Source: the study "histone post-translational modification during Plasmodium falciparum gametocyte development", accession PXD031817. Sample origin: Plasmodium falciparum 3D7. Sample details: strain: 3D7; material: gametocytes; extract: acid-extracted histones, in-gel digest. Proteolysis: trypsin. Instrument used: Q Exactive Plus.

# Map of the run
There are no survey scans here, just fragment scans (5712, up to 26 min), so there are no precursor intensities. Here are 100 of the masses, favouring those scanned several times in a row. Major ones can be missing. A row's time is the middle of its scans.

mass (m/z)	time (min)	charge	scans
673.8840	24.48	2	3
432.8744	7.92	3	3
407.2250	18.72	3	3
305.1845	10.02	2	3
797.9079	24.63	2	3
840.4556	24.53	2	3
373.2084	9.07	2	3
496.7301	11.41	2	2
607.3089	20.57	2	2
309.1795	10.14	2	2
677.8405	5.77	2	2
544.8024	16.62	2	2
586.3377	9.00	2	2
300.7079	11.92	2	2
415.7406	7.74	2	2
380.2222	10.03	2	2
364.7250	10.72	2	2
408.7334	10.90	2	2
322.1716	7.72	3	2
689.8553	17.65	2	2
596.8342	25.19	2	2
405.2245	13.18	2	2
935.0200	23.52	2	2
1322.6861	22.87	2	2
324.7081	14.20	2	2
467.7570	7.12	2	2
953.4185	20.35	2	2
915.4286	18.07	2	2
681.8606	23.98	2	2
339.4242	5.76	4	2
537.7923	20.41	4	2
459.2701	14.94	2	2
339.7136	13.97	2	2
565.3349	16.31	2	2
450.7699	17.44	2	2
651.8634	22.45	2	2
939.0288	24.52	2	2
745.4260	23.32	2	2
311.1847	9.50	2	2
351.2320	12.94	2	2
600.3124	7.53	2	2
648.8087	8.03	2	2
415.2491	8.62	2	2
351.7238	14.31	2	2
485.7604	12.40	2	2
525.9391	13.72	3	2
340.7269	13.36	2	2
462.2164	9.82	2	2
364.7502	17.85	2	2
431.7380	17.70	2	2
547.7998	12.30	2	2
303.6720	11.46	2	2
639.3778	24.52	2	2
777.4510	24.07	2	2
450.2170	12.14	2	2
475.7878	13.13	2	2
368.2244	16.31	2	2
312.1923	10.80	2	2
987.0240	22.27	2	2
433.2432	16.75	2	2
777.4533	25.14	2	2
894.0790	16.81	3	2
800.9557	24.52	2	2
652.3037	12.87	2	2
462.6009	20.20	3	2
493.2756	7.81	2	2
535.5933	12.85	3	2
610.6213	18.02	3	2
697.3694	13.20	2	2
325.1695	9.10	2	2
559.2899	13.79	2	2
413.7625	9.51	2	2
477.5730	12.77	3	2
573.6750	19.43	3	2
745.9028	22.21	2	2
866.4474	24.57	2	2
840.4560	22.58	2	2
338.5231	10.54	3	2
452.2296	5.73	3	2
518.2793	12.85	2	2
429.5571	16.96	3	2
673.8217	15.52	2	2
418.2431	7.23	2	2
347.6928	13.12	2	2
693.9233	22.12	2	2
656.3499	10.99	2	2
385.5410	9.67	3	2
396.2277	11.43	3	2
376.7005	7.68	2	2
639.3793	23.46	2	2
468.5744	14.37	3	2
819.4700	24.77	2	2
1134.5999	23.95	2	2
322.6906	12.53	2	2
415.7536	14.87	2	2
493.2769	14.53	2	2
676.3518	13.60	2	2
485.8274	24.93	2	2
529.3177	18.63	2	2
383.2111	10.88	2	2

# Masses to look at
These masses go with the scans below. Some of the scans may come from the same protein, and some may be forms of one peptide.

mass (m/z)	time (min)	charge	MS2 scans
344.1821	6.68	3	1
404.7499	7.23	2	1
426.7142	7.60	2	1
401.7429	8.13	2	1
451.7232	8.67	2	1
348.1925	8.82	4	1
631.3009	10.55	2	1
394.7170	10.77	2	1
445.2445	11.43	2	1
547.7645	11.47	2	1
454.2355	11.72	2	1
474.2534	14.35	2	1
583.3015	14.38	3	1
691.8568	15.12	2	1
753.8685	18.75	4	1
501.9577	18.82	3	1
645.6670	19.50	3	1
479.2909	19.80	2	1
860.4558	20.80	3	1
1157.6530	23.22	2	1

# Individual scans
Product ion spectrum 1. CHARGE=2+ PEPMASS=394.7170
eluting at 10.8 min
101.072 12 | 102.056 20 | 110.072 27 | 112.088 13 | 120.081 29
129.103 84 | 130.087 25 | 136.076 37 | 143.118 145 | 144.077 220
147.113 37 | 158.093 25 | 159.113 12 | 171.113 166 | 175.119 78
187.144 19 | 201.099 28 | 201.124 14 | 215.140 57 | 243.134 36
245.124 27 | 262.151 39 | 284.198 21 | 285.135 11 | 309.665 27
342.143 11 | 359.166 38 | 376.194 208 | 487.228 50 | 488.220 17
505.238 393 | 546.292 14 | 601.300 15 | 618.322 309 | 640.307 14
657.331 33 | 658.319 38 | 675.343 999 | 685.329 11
Assigned peaks: [(175.119, "y1"), (262.151, "y2"), (376.194, "y3"), (505.238, "y4"), (618.322, "y5"), (309.665, "y5^2+"), (675.343, "y6"), (171.113, "b2"), (284.198, "b3"), (158.093, "y1-NH3"), (245.124, "y2-NH3"), (359.166, "y3-NH3"), (487.228, "y4-H2O"), (601.300, "y5-NH3"), (657.331, "y6-H2O"), (658.319, "y6-NH3"), (143.118, "a2"), (215.140, "internal LE-CO"), (243.134, "internal LE"), (102.056, "immonium E"), (112.088, "immonium R-NH3")]
Rank 1: LGLENSR
Estimated probability: 99%

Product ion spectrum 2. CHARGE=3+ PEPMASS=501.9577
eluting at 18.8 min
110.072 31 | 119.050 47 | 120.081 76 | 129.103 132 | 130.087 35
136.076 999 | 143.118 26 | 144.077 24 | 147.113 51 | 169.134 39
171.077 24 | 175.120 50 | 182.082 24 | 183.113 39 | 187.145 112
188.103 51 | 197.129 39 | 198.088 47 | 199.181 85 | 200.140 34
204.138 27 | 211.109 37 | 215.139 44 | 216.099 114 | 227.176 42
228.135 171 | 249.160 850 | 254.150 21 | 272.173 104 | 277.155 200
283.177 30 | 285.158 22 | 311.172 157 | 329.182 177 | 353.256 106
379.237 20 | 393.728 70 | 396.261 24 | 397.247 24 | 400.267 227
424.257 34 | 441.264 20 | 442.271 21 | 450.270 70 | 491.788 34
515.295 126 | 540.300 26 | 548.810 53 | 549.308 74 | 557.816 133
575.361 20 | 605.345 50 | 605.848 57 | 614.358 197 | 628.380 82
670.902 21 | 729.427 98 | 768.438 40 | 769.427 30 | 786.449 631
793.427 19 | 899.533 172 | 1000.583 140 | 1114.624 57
Assigned peaks: [(175.120, "y1"), (272.173, "y2"), (400.267, "y3"), (515.295, "y4"), (628.380, "y5"), (729.427, "y6"), (786.449, "y7"), (393.728, "y7^2+"), (899.533, "y8"), (450.270, "y8^2+"), (1000.583, "y9"), (1114.624, "y10"), (557.816, "y10^2+"), (614.358, "y11^2+"), (670.902, "y12^2+"), (277.155, "b2"), (768.438, "y7-H2O"), (769.427, "y7-NH3"), (441.264, "y8-H2O^2+"), (491.788, "y9-H2O^2+"), (548.810, "y10-H2O^2+"), (549.308, "y10-NH3^2+"), (605.848, "y11-NH3^2+"), (249.160, "a2"), (187.145, "internal TI-CO"), (188.103, "internal NT-CO"), (197.129, "internal TI-H2O"), (198.088, "internal NT-H2O"), (199.181, "internal II-CO"), (200.140, "internal IN-CO"), (215.139, "internal TI"), (216.099, "internal NT"), (227.176, "internal II"), (228.135, "internal IN"), (311.172, "internal INT-H2O"), (329.182, "internal INT"), (442.271, "internal IINT"), (136.076, "immonium Y")]
Rank 1: YIINTIGTIDKPR
Estimated probability: 99%

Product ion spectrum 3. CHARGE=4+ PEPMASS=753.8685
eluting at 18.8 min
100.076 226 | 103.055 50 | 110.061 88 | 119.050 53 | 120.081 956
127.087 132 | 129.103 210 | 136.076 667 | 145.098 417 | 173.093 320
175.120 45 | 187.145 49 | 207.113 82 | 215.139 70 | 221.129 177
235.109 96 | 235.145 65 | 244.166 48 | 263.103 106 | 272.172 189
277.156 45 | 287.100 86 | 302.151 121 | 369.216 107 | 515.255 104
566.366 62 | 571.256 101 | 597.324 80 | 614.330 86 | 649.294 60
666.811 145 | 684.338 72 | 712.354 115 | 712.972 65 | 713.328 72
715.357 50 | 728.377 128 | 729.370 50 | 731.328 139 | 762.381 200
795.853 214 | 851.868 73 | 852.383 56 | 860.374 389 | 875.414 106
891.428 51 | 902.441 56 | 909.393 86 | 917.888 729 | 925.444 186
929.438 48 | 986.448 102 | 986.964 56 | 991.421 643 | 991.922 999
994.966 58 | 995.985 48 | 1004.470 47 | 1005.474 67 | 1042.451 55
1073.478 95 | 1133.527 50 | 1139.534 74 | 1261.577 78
Assigned peaks: [(175.120, "y1"), (272.172, "y2"), (515.255, "y4"), (614.330, "y5"), (728.377, "y6"), (891.428, "y7"), (1005.474, "y8"), (1133.527, "y9"), (1261.577, "y10"), (994.966, "y17^2+"), (649.294, "b5"), (762.381, "b6"), (925.444, "b7"), (1139.534, "b9"), (986.448, "y17-NH3^2+"), (995.985, "b17-NH3^2+"), (136.076, "immonium Y")]
Rank 1: KNNYELYVDANGELKQQNYNVNEPR
Estimated probability: 99%

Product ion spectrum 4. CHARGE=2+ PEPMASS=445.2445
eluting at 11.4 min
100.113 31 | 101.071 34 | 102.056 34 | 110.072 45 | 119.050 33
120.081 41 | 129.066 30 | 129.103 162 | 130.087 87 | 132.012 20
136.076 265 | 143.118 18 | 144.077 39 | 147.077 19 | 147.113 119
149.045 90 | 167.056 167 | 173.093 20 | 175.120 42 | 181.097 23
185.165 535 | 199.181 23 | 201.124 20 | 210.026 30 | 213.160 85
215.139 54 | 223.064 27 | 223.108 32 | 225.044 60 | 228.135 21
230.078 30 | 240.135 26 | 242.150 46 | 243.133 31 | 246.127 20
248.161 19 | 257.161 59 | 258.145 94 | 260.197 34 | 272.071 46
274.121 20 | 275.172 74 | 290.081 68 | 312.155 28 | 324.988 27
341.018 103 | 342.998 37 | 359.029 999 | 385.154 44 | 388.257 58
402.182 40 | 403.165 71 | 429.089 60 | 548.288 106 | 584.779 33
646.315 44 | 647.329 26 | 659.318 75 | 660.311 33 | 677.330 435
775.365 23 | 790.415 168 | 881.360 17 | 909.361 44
Assigned peaks: [(147.113, "y1"), (275.172, "y2"), (388.257, "y3"), (548.288, "y4"), (677.330, "y5"), (790.415, "y6"), (213.160, "b2"), (129.103, "y1-H2O"), (130.087, "y1-NH3"), (257.161, "y2-H2O"), (258.145, "y2-NH3"), (659.318, "y5-H2O"), (660.311, "y5-NH3"), (185.165, "a2"), (385.154, "internal IEC(+57.02)-H2O"), (402.182, "internal C(+57.02)LQ"), (403.165, "internal IEC(+57.02)"), (101.071, "immonium Q"), (102.056, "immonium E")]
Rank 1: VIEC(+57.02)LQK
Estimated probability: 99%

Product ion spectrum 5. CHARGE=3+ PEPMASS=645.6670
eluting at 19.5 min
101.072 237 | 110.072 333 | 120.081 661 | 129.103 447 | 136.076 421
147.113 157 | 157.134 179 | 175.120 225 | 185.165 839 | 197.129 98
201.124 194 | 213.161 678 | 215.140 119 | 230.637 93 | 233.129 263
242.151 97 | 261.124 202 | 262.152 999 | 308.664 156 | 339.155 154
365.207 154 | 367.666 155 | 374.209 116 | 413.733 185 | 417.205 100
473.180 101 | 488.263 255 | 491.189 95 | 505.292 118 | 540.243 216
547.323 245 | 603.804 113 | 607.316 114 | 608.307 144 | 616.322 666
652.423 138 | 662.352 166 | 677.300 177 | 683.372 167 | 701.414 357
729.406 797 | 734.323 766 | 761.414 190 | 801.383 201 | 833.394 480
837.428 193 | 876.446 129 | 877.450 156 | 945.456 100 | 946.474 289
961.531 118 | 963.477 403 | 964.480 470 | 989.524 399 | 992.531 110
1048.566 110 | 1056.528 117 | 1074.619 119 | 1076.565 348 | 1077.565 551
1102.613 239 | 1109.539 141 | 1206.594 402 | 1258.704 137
Assigned peaks: [(175.120, "y1"), (262.152, "y2"), (540.243, "y4"), (677.300, "y5"), (339.155, "y5^2+"), (734.323, "y6"), (367.666, "y6^2+"), (833.394, "y7"), (417.205, "y7^2+"), (946.474, "y8"), (1109.539, "y9"), (1206.594, "y10"), (603.804, "y10^2+"), (488.263, "b4"), (616.322, "b5"), (308.664, "b5^2+"), (729.406, "b6"), (365.207, "b6^2+"), (413.733, "b7^2+"), (989.524, "b8"), (1102.613, "b9"), (1258.704, "b11"), (837.428, "b14^2+"), (701.414, "a6"), (961.531, "a8"), (1074.619, "a9"), (233.129, "internal PY-CO"), (242.151, "internal QL"), (261.124, "internal PY"), (374.209, "internal LPY"), (473.180, "internal GHYD"), (101.072, "immonium Q"), (110.072, "immonium H"), (136.076, "immonium Y")]
Rank 1: RAPYQLPYLVGHYDSR
Estimated probability: 99%
Likely co-fragmented peptide: IVISDVDGTITR, charge 2, m/z 644.86; its peaks: b2 213.161, y5 547.323, y6 662.352, y7 761.414, y8 876.446, y9 963.477, y10 1076.565

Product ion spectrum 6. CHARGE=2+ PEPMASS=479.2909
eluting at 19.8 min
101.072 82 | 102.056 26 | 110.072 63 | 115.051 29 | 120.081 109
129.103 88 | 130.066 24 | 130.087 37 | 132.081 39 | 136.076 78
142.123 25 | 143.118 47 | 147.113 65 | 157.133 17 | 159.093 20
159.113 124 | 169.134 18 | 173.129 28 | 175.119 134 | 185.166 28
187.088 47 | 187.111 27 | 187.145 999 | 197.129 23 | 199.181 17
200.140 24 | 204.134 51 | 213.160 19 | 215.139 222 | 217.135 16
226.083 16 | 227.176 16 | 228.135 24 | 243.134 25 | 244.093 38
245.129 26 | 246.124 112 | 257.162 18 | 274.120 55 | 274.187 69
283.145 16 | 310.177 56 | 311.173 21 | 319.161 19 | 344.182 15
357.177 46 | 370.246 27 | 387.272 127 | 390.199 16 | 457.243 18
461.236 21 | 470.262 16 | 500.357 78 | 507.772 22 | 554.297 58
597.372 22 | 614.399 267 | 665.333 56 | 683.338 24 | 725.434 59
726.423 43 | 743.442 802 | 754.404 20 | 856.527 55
Assigned peaks: [(175.119, "y1"), (274.187, "y2"), (387.272, "y3"), (500.357, "y4"), (614.399, "y5"), (743.442, "y6"), (856.527, "y7"), (215.139, "b2"), (344.182, "b3"), (257.162, "y2-NH3"), (370.246, "y3-NH3"), (597.372, "y5-NH3"), (725.434, "y6-H2O"), (726.423, "y6-NH3"), (197.129, "b2-H2O"), (187.145, "a2"), (185.166, "internal LV-CO"), (199.181, "internal IL-CO"), (200.140, "internal NI-CO"), (213.160, "internal LV"), (226.083, "internal EN-H2O"), (227.176, "internal IL"), (228.135, "internal NI"), (243.134, "internal LE"), (244.093, "internal EN"), (357.177, "internal LEN"), (470.262, "internal LENI"), (102.056, "immonium E")]
Rank 1: TLENILVR
Estimated probability: 99%

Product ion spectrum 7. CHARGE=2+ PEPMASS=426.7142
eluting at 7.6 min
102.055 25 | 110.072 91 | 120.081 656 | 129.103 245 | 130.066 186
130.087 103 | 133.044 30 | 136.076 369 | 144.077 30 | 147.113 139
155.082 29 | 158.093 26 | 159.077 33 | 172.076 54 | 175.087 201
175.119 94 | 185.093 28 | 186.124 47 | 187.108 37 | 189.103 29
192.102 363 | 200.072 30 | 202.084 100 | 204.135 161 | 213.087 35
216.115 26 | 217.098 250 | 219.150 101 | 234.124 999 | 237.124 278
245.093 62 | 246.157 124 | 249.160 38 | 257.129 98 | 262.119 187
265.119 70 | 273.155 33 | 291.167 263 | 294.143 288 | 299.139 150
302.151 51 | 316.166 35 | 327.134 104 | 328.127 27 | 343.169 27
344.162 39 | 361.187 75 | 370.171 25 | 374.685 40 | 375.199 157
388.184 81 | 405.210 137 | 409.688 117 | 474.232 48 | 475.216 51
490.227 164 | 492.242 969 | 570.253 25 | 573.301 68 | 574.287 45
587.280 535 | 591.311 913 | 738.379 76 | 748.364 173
Assigned peaks: [(147.113, "y1"), (204.135, "y2"), (291.167, "y3"), (405.210, "y4"), (492.242, "y5"), (591.311, "y6"), (738.379, "y7"), (262.119, "b2"), (361.187, "b3"), (129.103, "y1-H2O"), (130.087, "y1-NH3"), (186.124, "y2-H2O"), (187.108, "y2-NH3"), (273.155, "y3-H2O"), (388.184, "y4-NH3"), (474.232, "y5-H2O"), (475.216, "y5-NH3"), (573.301, "y6-H2O"), (574.287, "y6-NH3"), (245.093, "b2-NH3"), (344.162, "b3-NH3"), (234.124, "a2"), (202.084, "internal SN"), (120.081, "immonium F")]
Rank 1: NFVSNSGK
Estimated probability: 99%

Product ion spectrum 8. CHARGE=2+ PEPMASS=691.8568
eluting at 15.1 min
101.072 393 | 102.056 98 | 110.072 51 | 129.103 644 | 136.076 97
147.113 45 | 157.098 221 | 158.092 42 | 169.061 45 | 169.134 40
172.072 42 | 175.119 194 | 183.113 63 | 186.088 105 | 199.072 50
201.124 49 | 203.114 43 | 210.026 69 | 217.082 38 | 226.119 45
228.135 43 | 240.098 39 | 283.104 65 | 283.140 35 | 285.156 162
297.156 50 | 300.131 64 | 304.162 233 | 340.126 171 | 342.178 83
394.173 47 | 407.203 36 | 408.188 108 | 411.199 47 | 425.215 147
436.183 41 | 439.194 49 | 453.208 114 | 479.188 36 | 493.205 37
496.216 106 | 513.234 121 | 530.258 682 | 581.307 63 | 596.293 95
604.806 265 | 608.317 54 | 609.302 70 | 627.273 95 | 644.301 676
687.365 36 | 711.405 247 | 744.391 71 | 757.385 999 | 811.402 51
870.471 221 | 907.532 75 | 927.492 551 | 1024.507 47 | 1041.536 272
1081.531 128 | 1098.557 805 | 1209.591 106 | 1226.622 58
Assigned peaks: [(175.119, "y1"), (304.162, "y2"), (530.258, "y4"), (644.301, "y5"), (757.385, "y6"), (870.471, "y7"), (927.492, "y8"), (1041.536, "y9"), (1098.557, "y10"), (1226.622, "y11"), (157.098, "b2"), (285.156, "b3"), (342.178, "b4"), (158.092, "y1-NH3"), (627.273, "y5-NH3"), (1024.507, "y9-NH3"), (1081.531, "y10-NH3"), (1209.591, "y11-NH3"), (604.806, "y11-H2O^2+"), (439.194, "b5-NH3"), (496.216, "b6-NH3"), (608.317, "b7-H2O"), (609.302, "b7-NH3"), (129.103, "a2"), (172.072, "internal GN"), (186.088, "internal QG"), (228.135, "internal VQ"), (300.131, "internal QGN"), (101.072, "immonium Q"), (102.056, "immonium E")]
Rank 1: GVQGNGIINPEER
Estimated probability: 99%

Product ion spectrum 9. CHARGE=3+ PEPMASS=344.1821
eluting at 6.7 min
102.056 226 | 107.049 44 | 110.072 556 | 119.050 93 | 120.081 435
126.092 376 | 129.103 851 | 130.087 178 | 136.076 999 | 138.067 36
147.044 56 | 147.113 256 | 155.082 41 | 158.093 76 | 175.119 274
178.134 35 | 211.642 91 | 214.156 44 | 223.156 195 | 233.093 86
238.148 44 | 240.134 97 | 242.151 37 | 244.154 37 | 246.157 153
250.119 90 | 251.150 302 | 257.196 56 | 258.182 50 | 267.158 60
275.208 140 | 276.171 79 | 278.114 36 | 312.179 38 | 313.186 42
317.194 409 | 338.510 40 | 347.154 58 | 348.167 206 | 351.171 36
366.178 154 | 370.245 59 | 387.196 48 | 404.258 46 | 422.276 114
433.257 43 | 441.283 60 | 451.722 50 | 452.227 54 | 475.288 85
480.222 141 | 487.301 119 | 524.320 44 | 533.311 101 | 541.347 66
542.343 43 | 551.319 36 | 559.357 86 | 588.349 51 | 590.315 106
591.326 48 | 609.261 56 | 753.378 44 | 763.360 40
Assigned peaks: [(147.113, "y1"), (275.208, "y2"), (422.276, "y3"), (211.642, "y3^2+"), (551.319, "y4"), (251.150, "b2"), (366.178, "b3"), (480.222, "b4"), (609.261, "b5"), (129.103, "y1-H2O"), (130.087, "y1-NH3"), (257.196, "y2-H2O"), (258.182, "y2-NH3"), (533.311, "y4-H2O"), (267.158, "y4-H2O^2+"), (763.360, "y6-NH3"), (348.167, "b3-H2O"), (223.156, "a2"), (452.227, "a4"), (338.510, "precursor-NH3^3+"), (102.056, "immonium E"), (110.072, "immonium H"), (120.081, "immonium F")]
Rank 1: HLDNEFKK
Estimated probability: 99%

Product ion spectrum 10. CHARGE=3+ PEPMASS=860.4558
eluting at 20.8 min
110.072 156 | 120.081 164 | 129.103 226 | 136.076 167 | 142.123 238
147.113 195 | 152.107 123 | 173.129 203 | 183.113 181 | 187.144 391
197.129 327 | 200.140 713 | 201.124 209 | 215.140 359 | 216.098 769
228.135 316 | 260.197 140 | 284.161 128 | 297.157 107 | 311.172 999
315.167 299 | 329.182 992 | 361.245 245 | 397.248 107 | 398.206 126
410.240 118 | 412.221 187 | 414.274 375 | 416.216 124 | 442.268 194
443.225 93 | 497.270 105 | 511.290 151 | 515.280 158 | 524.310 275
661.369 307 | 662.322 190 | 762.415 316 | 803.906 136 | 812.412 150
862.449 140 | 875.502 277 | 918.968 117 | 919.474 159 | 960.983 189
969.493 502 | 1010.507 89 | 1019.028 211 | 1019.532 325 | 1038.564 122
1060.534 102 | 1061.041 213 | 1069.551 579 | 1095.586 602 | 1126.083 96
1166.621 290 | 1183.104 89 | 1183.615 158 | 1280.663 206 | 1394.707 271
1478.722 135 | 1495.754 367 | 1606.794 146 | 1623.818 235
Assigned peaks: [(147.113, "y1"), (260.197, "y2"), (361.245, "y3"), (524.310, "y4"), (661.369, "y5"), (762.415, "y6"), (875.502, "y7"), (1038.564, "y8"), (1095.586, "y9"), (1166.621, "y10"), (1280.663, "y11"), (1394.707, "y12"), (1495.754, "y13"), (1623.818, "y14"), (812.412, "y14^2+"), (918.968, "y16^2+"), (969.493, "y17^2+"), (1019.028, "y18^2+"), (1069.551, "y19^2+"), (1126.083, "y20^2+"), (1183.104, "y21^2+"), (215.140, "b2"), (329.182, "b3"), (442.268, "b4"), (129.103, "y1-H2O"), (1478.722, "y13-NH3"), (1606.794, "y14-NH3"), (803.906, "y14-NH3^2+"), (960.983, "y17-NH3^2+"), (1010.507, "y18-NH3^2+"), (1061.041, "y19-NH3^2+"), (197.129, "b2-H2O"), (311.172, "b3-H2O"), (1019.532, "b19-H2O^2+"), (187.144, "a2"), (414.274, "a4"), (173.129, "internal TV-CO"), (183.113, "internal TV-H2O"), (200.140, "internal NI-CO"), (201.124, "internal TV"), (216.098, "internal TN"), (228.135, "internal NI"), (297.157, "internal VTN-H2O"), (315.167, "internal VTN"), (416.216, "internal TVTN"), (443.225, "internal TNVQ"), (110.072, "immonium H"), (136.076, "immonium Y"), (919.474, "y16^2+ isotope"), (1183.615, "y21^2+ isotope")]
Rank 1: LTNITVTNVQTNNAGYLTHYTLK
Estimated probability: 99%

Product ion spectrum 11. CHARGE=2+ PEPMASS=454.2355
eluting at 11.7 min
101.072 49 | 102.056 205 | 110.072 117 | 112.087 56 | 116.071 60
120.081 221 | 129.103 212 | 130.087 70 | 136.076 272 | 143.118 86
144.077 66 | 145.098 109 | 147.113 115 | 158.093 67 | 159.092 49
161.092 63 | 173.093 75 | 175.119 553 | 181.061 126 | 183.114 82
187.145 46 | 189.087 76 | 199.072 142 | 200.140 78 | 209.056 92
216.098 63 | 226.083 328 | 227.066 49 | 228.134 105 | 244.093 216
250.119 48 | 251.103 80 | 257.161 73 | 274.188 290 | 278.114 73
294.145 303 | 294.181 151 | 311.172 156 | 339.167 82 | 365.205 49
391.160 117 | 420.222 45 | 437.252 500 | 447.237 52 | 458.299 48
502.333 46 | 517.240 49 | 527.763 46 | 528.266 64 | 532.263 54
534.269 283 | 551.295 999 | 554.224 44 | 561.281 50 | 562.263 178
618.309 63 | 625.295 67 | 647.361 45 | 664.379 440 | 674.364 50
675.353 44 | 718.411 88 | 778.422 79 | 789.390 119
Assigned peaks: [(175.119, "y1"), (274.188, "y2"), (437.252, "y3"), (551.295, "y4"), (664.379, "y5"), (778.422, "y6"), (244.093, "b2"), (158.093, "y1-NH3"), (257.161, "y2-NH3"), (420.222, "y3-NH3"), (534.269, "y4-NH3"), (226.083, "b2-H2O"), (227.066, "b2-NH3"), (339.167, "b3-H2O"), (102.056, "a1"), (216.098, "a2"), (200.140, "internal NI-CO"), (228.134, "internal NI"), (250.119, "internal NY-CO"), (278.114, "internal NY"), (112.087, "immonium R-NH3"), (136.076, "immonium Y")]
Rank 1: ENINYVR
Estimated probability: 98%

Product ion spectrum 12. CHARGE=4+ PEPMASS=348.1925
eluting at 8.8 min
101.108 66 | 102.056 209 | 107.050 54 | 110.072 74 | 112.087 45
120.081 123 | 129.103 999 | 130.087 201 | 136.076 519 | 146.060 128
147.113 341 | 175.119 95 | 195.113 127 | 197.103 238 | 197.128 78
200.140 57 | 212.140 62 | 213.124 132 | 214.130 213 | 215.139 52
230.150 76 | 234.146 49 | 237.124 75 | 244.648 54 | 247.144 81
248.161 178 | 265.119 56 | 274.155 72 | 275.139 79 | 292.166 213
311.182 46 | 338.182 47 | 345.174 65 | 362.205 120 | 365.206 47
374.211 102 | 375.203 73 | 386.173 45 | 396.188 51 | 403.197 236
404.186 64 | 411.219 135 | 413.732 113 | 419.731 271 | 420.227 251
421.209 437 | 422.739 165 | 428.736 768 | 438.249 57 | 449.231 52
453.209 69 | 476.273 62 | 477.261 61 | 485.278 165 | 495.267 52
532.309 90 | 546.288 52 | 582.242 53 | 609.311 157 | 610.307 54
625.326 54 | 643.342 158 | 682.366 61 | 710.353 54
Assigned peaks: [(147.113, "y1"), (248.161, "y2"), (362.205, "y3"), (449.231, "y4"), (546.288, "y5"), (643.342, "y6"), (428.736, "y8^2+"), (485.278, "y9^2+"), (292.166, "b2"), (421.209, "b3"), (374.211, "b6^2+"), (422.739, "b7^2+"), (129.103, "y1-H2O"), (130.087, "y1-NH3"), (230.150, "y2-H2O"), (345.174, "y3-NH3"), (625.326, "y6-H2O"), (419.731, "y8-H2O^2+"), (420.227, "y8-NH3^2+"), (476.273, "y9-H2O^2+"), (274.155, "b2-H2O"), (275.139, "b2-NH3"), (403.197, "b3-H2O"), (404.186, "b3-NH3"), (365.206, "b6-H2O^2+"), (413.732, "b7-H2O^2+"), (101.108, "a1"), (195.113, "internal PP"), (214.130, "internal GR"), (311.182, "internal GRP"), (396.188, "internal PPSN"), (438.249, "internal RPPS"), (102.056, "immonium E"), (112.087, "immonium R-NH3"), (136.076, "immonium Y")]
Rank 1: KYELGRPPSNTK
Estimated probability: 99%

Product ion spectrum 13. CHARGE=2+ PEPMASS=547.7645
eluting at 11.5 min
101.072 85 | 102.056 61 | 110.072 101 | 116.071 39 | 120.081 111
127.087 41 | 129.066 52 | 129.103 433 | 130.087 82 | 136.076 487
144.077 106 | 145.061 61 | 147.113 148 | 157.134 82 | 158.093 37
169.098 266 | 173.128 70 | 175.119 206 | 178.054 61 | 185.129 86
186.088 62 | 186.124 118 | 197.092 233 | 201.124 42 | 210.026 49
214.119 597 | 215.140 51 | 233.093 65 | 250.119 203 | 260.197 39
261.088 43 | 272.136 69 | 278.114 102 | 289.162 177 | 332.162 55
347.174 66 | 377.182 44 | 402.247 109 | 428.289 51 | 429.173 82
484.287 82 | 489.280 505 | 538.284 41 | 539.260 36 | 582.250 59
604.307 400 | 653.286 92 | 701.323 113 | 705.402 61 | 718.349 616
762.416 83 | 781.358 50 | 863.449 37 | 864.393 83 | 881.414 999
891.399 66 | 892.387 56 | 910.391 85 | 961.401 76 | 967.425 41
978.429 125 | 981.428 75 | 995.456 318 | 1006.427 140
Assigned peaks: [(175.119, "y1"), (289.162, "y2"), (402.247, "y3"), (489.280, "y4"), (604.307, "y5"), (718.349, "y6"), (881.414, "y7"), (995.456, "y8"), (214.119, "b2"), (377.182, "b3"), (158.093, "y1-NH3"), (272.136, "y2-NH3"), (701.323, "y6-NH3"), (864.393, "y7-NH3"), (978.429, "y8-NH3"), (197.092, "b2-NH3"), (186.124, "a2"), (173.128, "internal SI-CO"), (201.124, "internal SI"), (250.119, "internal NY-CO"), (278.114, "internal NY"), (136.076, "immonium Y")]
Rank 1: VNYNDSINR
Estimated probability: 99%

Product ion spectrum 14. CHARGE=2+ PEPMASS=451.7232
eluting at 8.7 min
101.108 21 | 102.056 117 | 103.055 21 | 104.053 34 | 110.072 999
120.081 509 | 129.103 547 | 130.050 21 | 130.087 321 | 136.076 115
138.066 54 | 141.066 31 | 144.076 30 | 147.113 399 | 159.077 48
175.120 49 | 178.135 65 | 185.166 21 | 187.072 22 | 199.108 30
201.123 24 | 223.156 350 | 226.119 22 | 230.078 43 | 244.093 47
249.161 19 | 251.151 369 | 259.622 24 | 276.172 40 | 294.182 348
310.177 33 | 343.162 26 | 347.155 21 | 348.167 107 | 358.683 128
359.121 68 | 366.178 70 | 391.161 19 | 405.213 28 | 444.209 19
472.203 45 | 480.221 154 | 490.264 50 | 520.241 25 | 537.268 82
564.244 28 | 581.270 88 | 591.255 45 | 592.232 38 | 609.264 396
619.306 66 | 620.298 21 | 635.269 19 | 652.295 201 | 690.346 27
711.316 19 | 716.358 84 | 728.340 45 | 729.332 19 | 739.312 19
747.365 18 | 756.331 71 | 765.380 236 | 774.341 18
Relative to scan 9, the neutral mass is about 128.09 Da lighter. Recurring here: that scan's b2, b3, b4, b5 and y1. Shifted by that mass: scan 9's y3 to 294.182 (y2 here).
Assigned peaks: [(147.113, "y1"), (294.182, "y2"), (537.268, "y4"), (652.295, "y5"), (765.380, "y6"), (251.151, "b2"), (366.178, "b3"), (480.221, "b4"), (609.264, "b5"), (756.331, "b6"), (129.103, "y1-H2O"), (130.087, "y1-NH3"), (276.172, "y2-H2O"), (405.213, "y3-H2O"), (520.241, "y4-NH3"), (635.269, "y5-NH3"), (747.365, "y6-H2O"), (348.167, "b3-H2O"), (591.255, "b5-H2O"), (592.232, "b5-NH3"), (739.312, "b6-NH3"), (223.156, "a2"), (581.270, "a5"), (728.340, "a6"), (230.078, "internal DN"), (244.093, "internal NE"), (343.162, "internal LDN"), (359.121, "internal DNE"), (391.161, "internal NEF"), (472.203, "internal LDNE"), (101.108, "immonium K"), (102.056, "immonium E"), (110.072, "immonium H"), (120.081, "immonium F")]
Rank 1: HLDNEFK
Estimated probability: 99%

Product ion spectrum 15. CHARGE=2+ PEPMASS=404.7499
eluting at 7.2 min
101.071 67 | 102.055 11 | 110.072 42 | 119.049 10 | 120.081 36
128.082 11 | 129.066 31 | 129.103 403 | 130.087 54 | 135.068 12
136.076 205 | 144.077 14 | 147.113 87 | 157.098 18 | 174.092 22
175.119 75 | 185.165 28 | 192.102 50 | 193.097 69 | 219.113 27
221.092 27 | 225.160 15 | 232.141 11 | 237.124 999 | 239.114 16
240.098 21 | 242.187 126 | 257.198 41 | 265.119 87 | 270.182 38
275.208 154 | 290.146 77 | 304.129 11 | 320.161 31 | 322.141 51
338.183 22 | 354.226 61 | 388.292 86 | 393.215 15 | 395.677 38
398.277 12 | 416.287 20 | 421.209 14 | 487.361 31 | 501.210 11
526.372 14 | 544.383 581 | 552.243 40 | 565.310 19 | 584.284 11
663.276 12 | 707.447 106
Assigned peaks: [(147.113, "y1"), (275.208, "y2"), (388.292, "y3"), (487.361, "y4"), (544.383, "y5"), (707.447, "y6"), (354.226, "y6^2+"), (265.119, "b2"), (322.141, "b3"), (421.209, "b4"), (129.103, "y1-H2O"), (130.087, "y1-NH3"), (257.198, "y2-H2O"), (304.129, "b3-H2O"), (237.124, "a2"), (393.215, "a4"), (157.098, "internal GV"), (193.097, "internal YG-CO"), (221.092, "internal YG"), (242.187, "internal IK"), (270.182, "internal GVI"), (320.161, "internal YGV"), (398.277, "internal GVIK"), (136.076, "immonium Y")]
Rank 1: TYGVIKK
Estimated probability: 99%

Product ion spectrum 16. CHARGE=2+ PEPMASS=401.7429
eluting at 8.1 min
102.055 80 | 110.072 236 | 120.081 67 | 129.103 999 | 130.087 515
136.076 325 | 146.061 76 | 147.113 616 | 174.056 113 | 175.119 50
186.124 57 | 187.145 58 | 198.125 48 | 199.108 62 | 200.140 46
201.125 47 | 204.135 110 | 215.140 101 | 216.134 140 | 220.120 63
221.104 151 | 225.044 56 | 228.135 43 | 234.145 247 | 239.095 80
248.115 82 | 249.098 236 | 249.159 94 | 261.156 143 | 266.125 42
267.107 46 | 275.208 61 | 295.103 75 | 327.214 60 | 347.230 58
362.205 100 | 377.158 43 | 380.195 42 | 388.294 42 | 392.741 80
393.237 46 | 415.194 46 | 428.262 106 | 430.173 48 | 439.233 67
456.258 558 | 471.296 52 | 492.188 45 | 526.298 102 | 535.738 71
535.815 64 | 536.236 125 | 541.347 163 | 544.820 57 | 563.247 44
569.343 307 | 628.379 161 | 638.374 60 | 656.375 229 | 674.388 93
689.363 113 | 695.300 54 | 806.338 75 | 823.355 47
Assigned peaks: [(147.113, "y1"), (234.145, "y2"), (347.230, "y3"), (327.214, "b3"), (456.258, "b4"), (569.343, "b5"), (656.375, "b6"), (129.103, "y1-H2O"), (130.087, "y1-NH3"), (216.134, "y2-H2O"), (439.233, "b4-NH3"), (220.120, "b4-NH3^2+"), (428.262, "a4"), (541.347, "a5"), (628.379, "a6"), (392.741, "precursor-H2O^2+"), (102.055, "immonium E")]
Rank 1: RGIELSK
Estimated probability: 65%
Lower-ranked matches: none of these 35%

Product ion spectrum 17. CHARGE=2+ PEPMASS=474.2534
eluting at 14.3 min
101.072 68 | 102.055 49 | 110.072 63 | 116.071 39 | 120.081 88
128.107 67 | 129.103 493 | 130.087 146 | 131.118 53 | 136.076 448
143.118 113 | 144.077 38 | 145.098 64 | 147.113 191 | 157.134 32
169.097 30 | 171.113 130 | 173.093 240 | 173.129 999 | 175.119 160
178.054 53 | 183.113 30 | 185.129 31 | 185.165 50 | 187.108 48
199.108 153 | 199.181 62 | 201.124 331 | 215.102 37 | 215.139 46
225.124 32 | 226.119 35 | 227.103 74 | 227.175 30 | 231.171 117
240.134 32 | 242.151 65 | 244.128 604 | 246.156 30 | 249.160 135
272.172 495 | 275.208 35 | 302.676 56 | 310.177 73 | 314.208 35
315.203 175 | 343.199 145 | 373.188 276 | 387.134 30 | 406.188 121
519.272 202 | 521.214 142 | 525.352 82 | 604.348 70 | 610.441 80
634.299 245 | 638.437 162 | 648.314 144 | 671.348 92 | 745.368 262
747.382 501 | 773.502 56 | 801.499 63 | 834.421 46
Assigned peaks: [(175.119, "y1"), (246.156, "y2"), (406.188, "y3"), (521.214, "y4"), (634.299, "y5"), (747.382, "y6"), (201.124, "b2"), (314.208, "b3"), (183.113, "b2-H2O"), (173.129, "a2")]
Rank 1: TVILDC(+57.02)AR
Estimated probability: 99%

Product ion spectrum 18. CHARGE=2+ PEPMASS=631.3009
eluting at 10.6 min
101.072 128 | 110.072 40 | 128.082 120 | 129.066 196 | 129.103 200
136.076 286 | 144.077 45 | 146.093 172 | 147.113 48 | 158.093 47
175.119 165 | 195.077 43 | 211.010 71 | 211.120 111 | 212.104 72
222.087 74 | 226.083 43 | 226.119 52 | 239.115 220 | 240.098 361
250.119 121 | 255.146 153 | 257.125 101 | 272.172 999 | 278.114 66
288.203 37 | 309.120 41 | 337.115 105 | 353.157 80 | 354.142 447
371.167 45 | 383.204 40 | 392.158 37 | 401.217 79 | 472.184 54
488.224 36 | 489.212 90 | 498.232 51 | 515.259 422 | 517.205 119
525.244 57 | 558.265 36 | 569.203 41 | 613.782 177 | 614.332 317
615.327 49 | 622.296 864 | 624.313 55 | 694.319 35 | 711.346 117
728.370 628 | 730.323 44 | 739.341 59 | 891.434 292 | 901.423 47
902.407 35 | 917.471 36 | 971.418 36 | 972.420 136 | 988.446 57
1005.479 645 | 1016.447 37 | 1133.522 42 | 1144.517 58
Relative to scan 3, the neutral mass is about 1750.86 Da lighter. Recurring here: that scan's y1, y2, y4, y5, y6, y7 and y8.
Assigned peaks: [(175.119, "y1"), (272.172, "y2"), (401.217, "y3"), (515.259, "y4"), (614.332, "y5"), (728.370, "y6"), (891.434, "y7"), (1005.479, "y8"), (257.125, "b2"), (371.167, "b3"), (158.093, "y1-NH3"), (255.146, "y2-NH3"), (383.204, "y3-H2O"), (498.232, "y4-NH3"), (711.346, "y6-NH3"), (988.446, "y8-NH3"), (558.265, "y9-H2O^2+"), (239.115, "b2-H2O"), (240.098, "b2-NH3"), (353.157, "b3-H2O"), (354.142, "b3-NH3"), (517.205, "b4-NH3"), (730.323, "b6-NH3"), (972.420, "b8-H2O"), (101.072, "a1"), (622.296, "precursor-H2O^2+"), (250.119, "internal NY-CO"), (278.114, "internal NY"), (392.158, "internal NYN"), (136.076, "immonium Y")]
Rank 1: QQNYNVNEPR
Estimated probability: 99%

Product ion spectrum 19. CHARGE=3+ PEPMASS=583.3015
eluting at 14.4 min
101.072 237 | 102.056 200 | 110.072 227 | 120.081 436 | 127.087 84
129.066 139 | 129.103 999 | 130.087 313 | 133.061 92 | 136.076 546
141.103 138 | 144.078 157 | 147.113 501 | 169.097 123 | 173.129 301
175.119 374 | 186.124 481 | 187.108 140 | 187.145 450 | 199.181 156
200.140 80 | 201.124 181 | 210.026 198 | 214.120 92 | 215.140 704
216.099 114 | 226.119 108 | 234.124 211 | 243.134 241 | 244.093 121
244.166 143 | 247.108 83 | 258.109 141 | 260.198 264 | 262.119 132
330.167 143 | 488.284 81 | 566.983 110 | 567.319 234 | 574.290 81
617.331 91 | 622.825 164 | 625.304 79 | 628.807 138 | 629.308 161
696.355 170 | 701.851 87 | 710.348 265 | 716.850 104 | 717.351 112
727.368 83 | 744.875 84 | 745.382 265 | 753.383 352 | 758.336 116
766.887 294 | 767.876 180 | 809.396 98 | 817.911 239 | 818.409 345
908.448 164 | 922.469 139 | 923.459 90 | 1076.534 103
Assigned peaks: [(147.113, "y1"), (260.198, "y2"), (244.166, "y4^2+"), (622.825, "y10^2+"), (696.355, "y11^2+"), (753.383, "y12^2+"), (817.911, "y13^2+"), (243.134, "b2"), (129.103, "y1-H2O"), (130.087, "y1-NH3"), (744.875, "y12-NH3^2+"), (809.396, "y13-NH3^2+"), (215.140, "a2"), (101.072, "immonium Q"), (102.056, "immonium E"), (120.081, "immonium F"), (818.409, "y13^2+ isotope")]
Rank 1: IENFNEQEKEQVIK
Estimated probability: 99%

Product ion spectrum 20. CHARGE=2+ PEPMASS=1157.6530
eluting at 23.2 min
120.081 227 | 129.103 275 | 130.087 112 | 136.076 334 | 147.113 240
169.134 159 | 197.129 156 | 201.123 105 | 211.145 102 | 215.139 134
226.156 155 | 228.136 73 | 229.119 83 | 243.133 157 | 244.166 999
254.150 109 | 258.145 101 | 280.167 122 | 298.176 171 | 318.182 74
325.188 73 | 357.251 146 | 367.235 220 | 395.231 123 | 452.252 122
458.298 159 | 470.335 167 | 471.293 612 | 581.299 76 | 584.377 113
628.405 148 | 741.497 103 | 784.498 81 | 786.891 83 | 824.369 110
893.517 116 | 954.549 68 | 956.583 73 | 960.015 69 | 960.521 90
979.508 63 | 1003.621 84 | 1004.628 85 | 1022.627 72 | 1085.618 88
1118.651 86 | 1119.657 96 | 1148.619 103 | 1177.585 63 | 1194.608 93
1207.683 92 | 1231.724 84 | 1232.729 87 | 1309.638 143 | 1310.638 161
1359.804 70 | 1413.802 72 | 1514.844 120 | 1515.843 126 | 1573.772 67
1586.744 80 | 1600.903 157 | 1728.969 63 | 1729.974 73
Assigned peaks: [(147.113, "y1"), (471.293, "y4"), (584.377, "y5"), (784.498, "y7"), (956.583, "y9"), (1085.618, "y10"), (1413.802, "y13"), (1514.844, "y14"), (1728.969, "y16"), (243.133, "b2"), (129.103, "y1-H2O"), (130.087, "y1-NH3"), (258.145, "y2-NH3"), (954.549, "y18-NH3^2+"), (215.139, "a2"), (280.167, "internal PVT-H2O"), (298.176, "internal PVT"), (325.188, "internal PVQ"), (120.081, "immonium F"), (1515.843, "y14 isotope"), (1729.974, "y16 isotope")]
Rank 1: ELFPVTLTNTLETASLLPVQK
Estimated probability: 99%

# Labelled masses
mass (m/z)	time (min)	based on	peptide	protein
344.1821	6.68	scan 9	HLDNEFKK	Secreted ookinete protein, putative (Q8IBN4)
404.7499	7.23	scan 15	TYGVIKK	40S ribosomal protein S8 (Q8IM10)
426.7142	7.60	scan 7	NFVSNSGK	Secreted ookinete protein, putative (Q8IBN4)
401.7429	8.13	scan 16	RGIELSK (uncertain)	FLN, if the peptide is right
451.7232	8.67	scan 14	HLDNEFK	Secreted ookinete protein, putative (Q8IBN4)
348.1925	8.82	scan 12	KYELGRPPSNTK	40S ribosomal protein S8 (Q8IM10)
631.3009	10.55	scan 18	QQNYNVNEPR	Secreted ookinete protein, putative (Q8IBN4)
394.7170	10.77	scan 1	LGLENSR	Secreted ookinete protein, putative (Q8IBN4)
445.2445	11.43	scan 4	VIEC(+57.02)LQK	Vacuolar protein sorting-associated protein 35 (Q8IIQ6)
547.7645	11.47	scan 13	VNYNDSINR	Vacuolar protein sorting-associated protein 35 (Q8IIQ6)
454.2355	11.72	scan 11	ENINYVR	Secreted ookinete protein, putative (Q8IBN4)
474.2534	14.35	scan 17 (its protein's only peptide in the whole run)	TVILDC(+57.02)AR	Nucleoporin NUP116/NSP116, putative (Q8IKA0) (rests on one peptide)
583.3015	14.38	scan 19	IENFNEQEKEQVIK	FLN
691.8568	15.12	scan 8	GVQGNGIINPEER	Secreted ookinete protein, putative (Q8IBN4)
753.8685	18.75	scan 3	KNNYELYVDANGELKQQNYNVNEPR	Secreted ookinete protein, putative (Q8IBN4)
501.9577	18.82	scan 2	YIINTIGTIDKPR	FLN
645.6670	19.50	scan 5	RAPYQLPYLVGHYDSR	Secreted ookinete protein, putative (Q8IBN4)
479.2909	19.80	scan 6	TLENILVR	FLN
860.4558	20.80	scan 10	LTNITVTNVQTNNAGYLTHYTLK	Secreted ookinete protein, putative (Q8IBN4)
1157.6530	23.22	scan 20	ELFPVTLTNTLETASLLPVQK	Secreted ookinete protein, putative (Q8IBN4)

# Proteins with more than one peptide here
- Scans 1, 3, 5, 7, 8, 9, 10, 11, 14, 18 and 20: 11 peptides of Secreted ookinete protein, putative (PF3D7_0721700, Q8IBN4). These scans cover residues 30-37, 50-81, 189-204, 246-266, 297-309, 325-332 and 365-394 of its 467 residues.
- Scans 2, 6 and 19: 3 peptides of Falcilysin (FLN, Q76NL8). These scans cover residues 606-619, 911-918 and 1100-1112 of its 1193 residues. Scan 16 may belong here too.
- Scans 4 and 13: 2 peptides of Vacuolar protein sorting-associated protein 35 (PF3D7_1110500, Q8IIQ6). These scans cover residues 367-375 and 949-955 of its 1050 residues.
- Scans 12 and 15: 2 peptides of 40S ribosomal protein S8 (PF3D7_1408600, Q8IM10). These scans cover residues 26-37 and 155-161 of its 218 residues.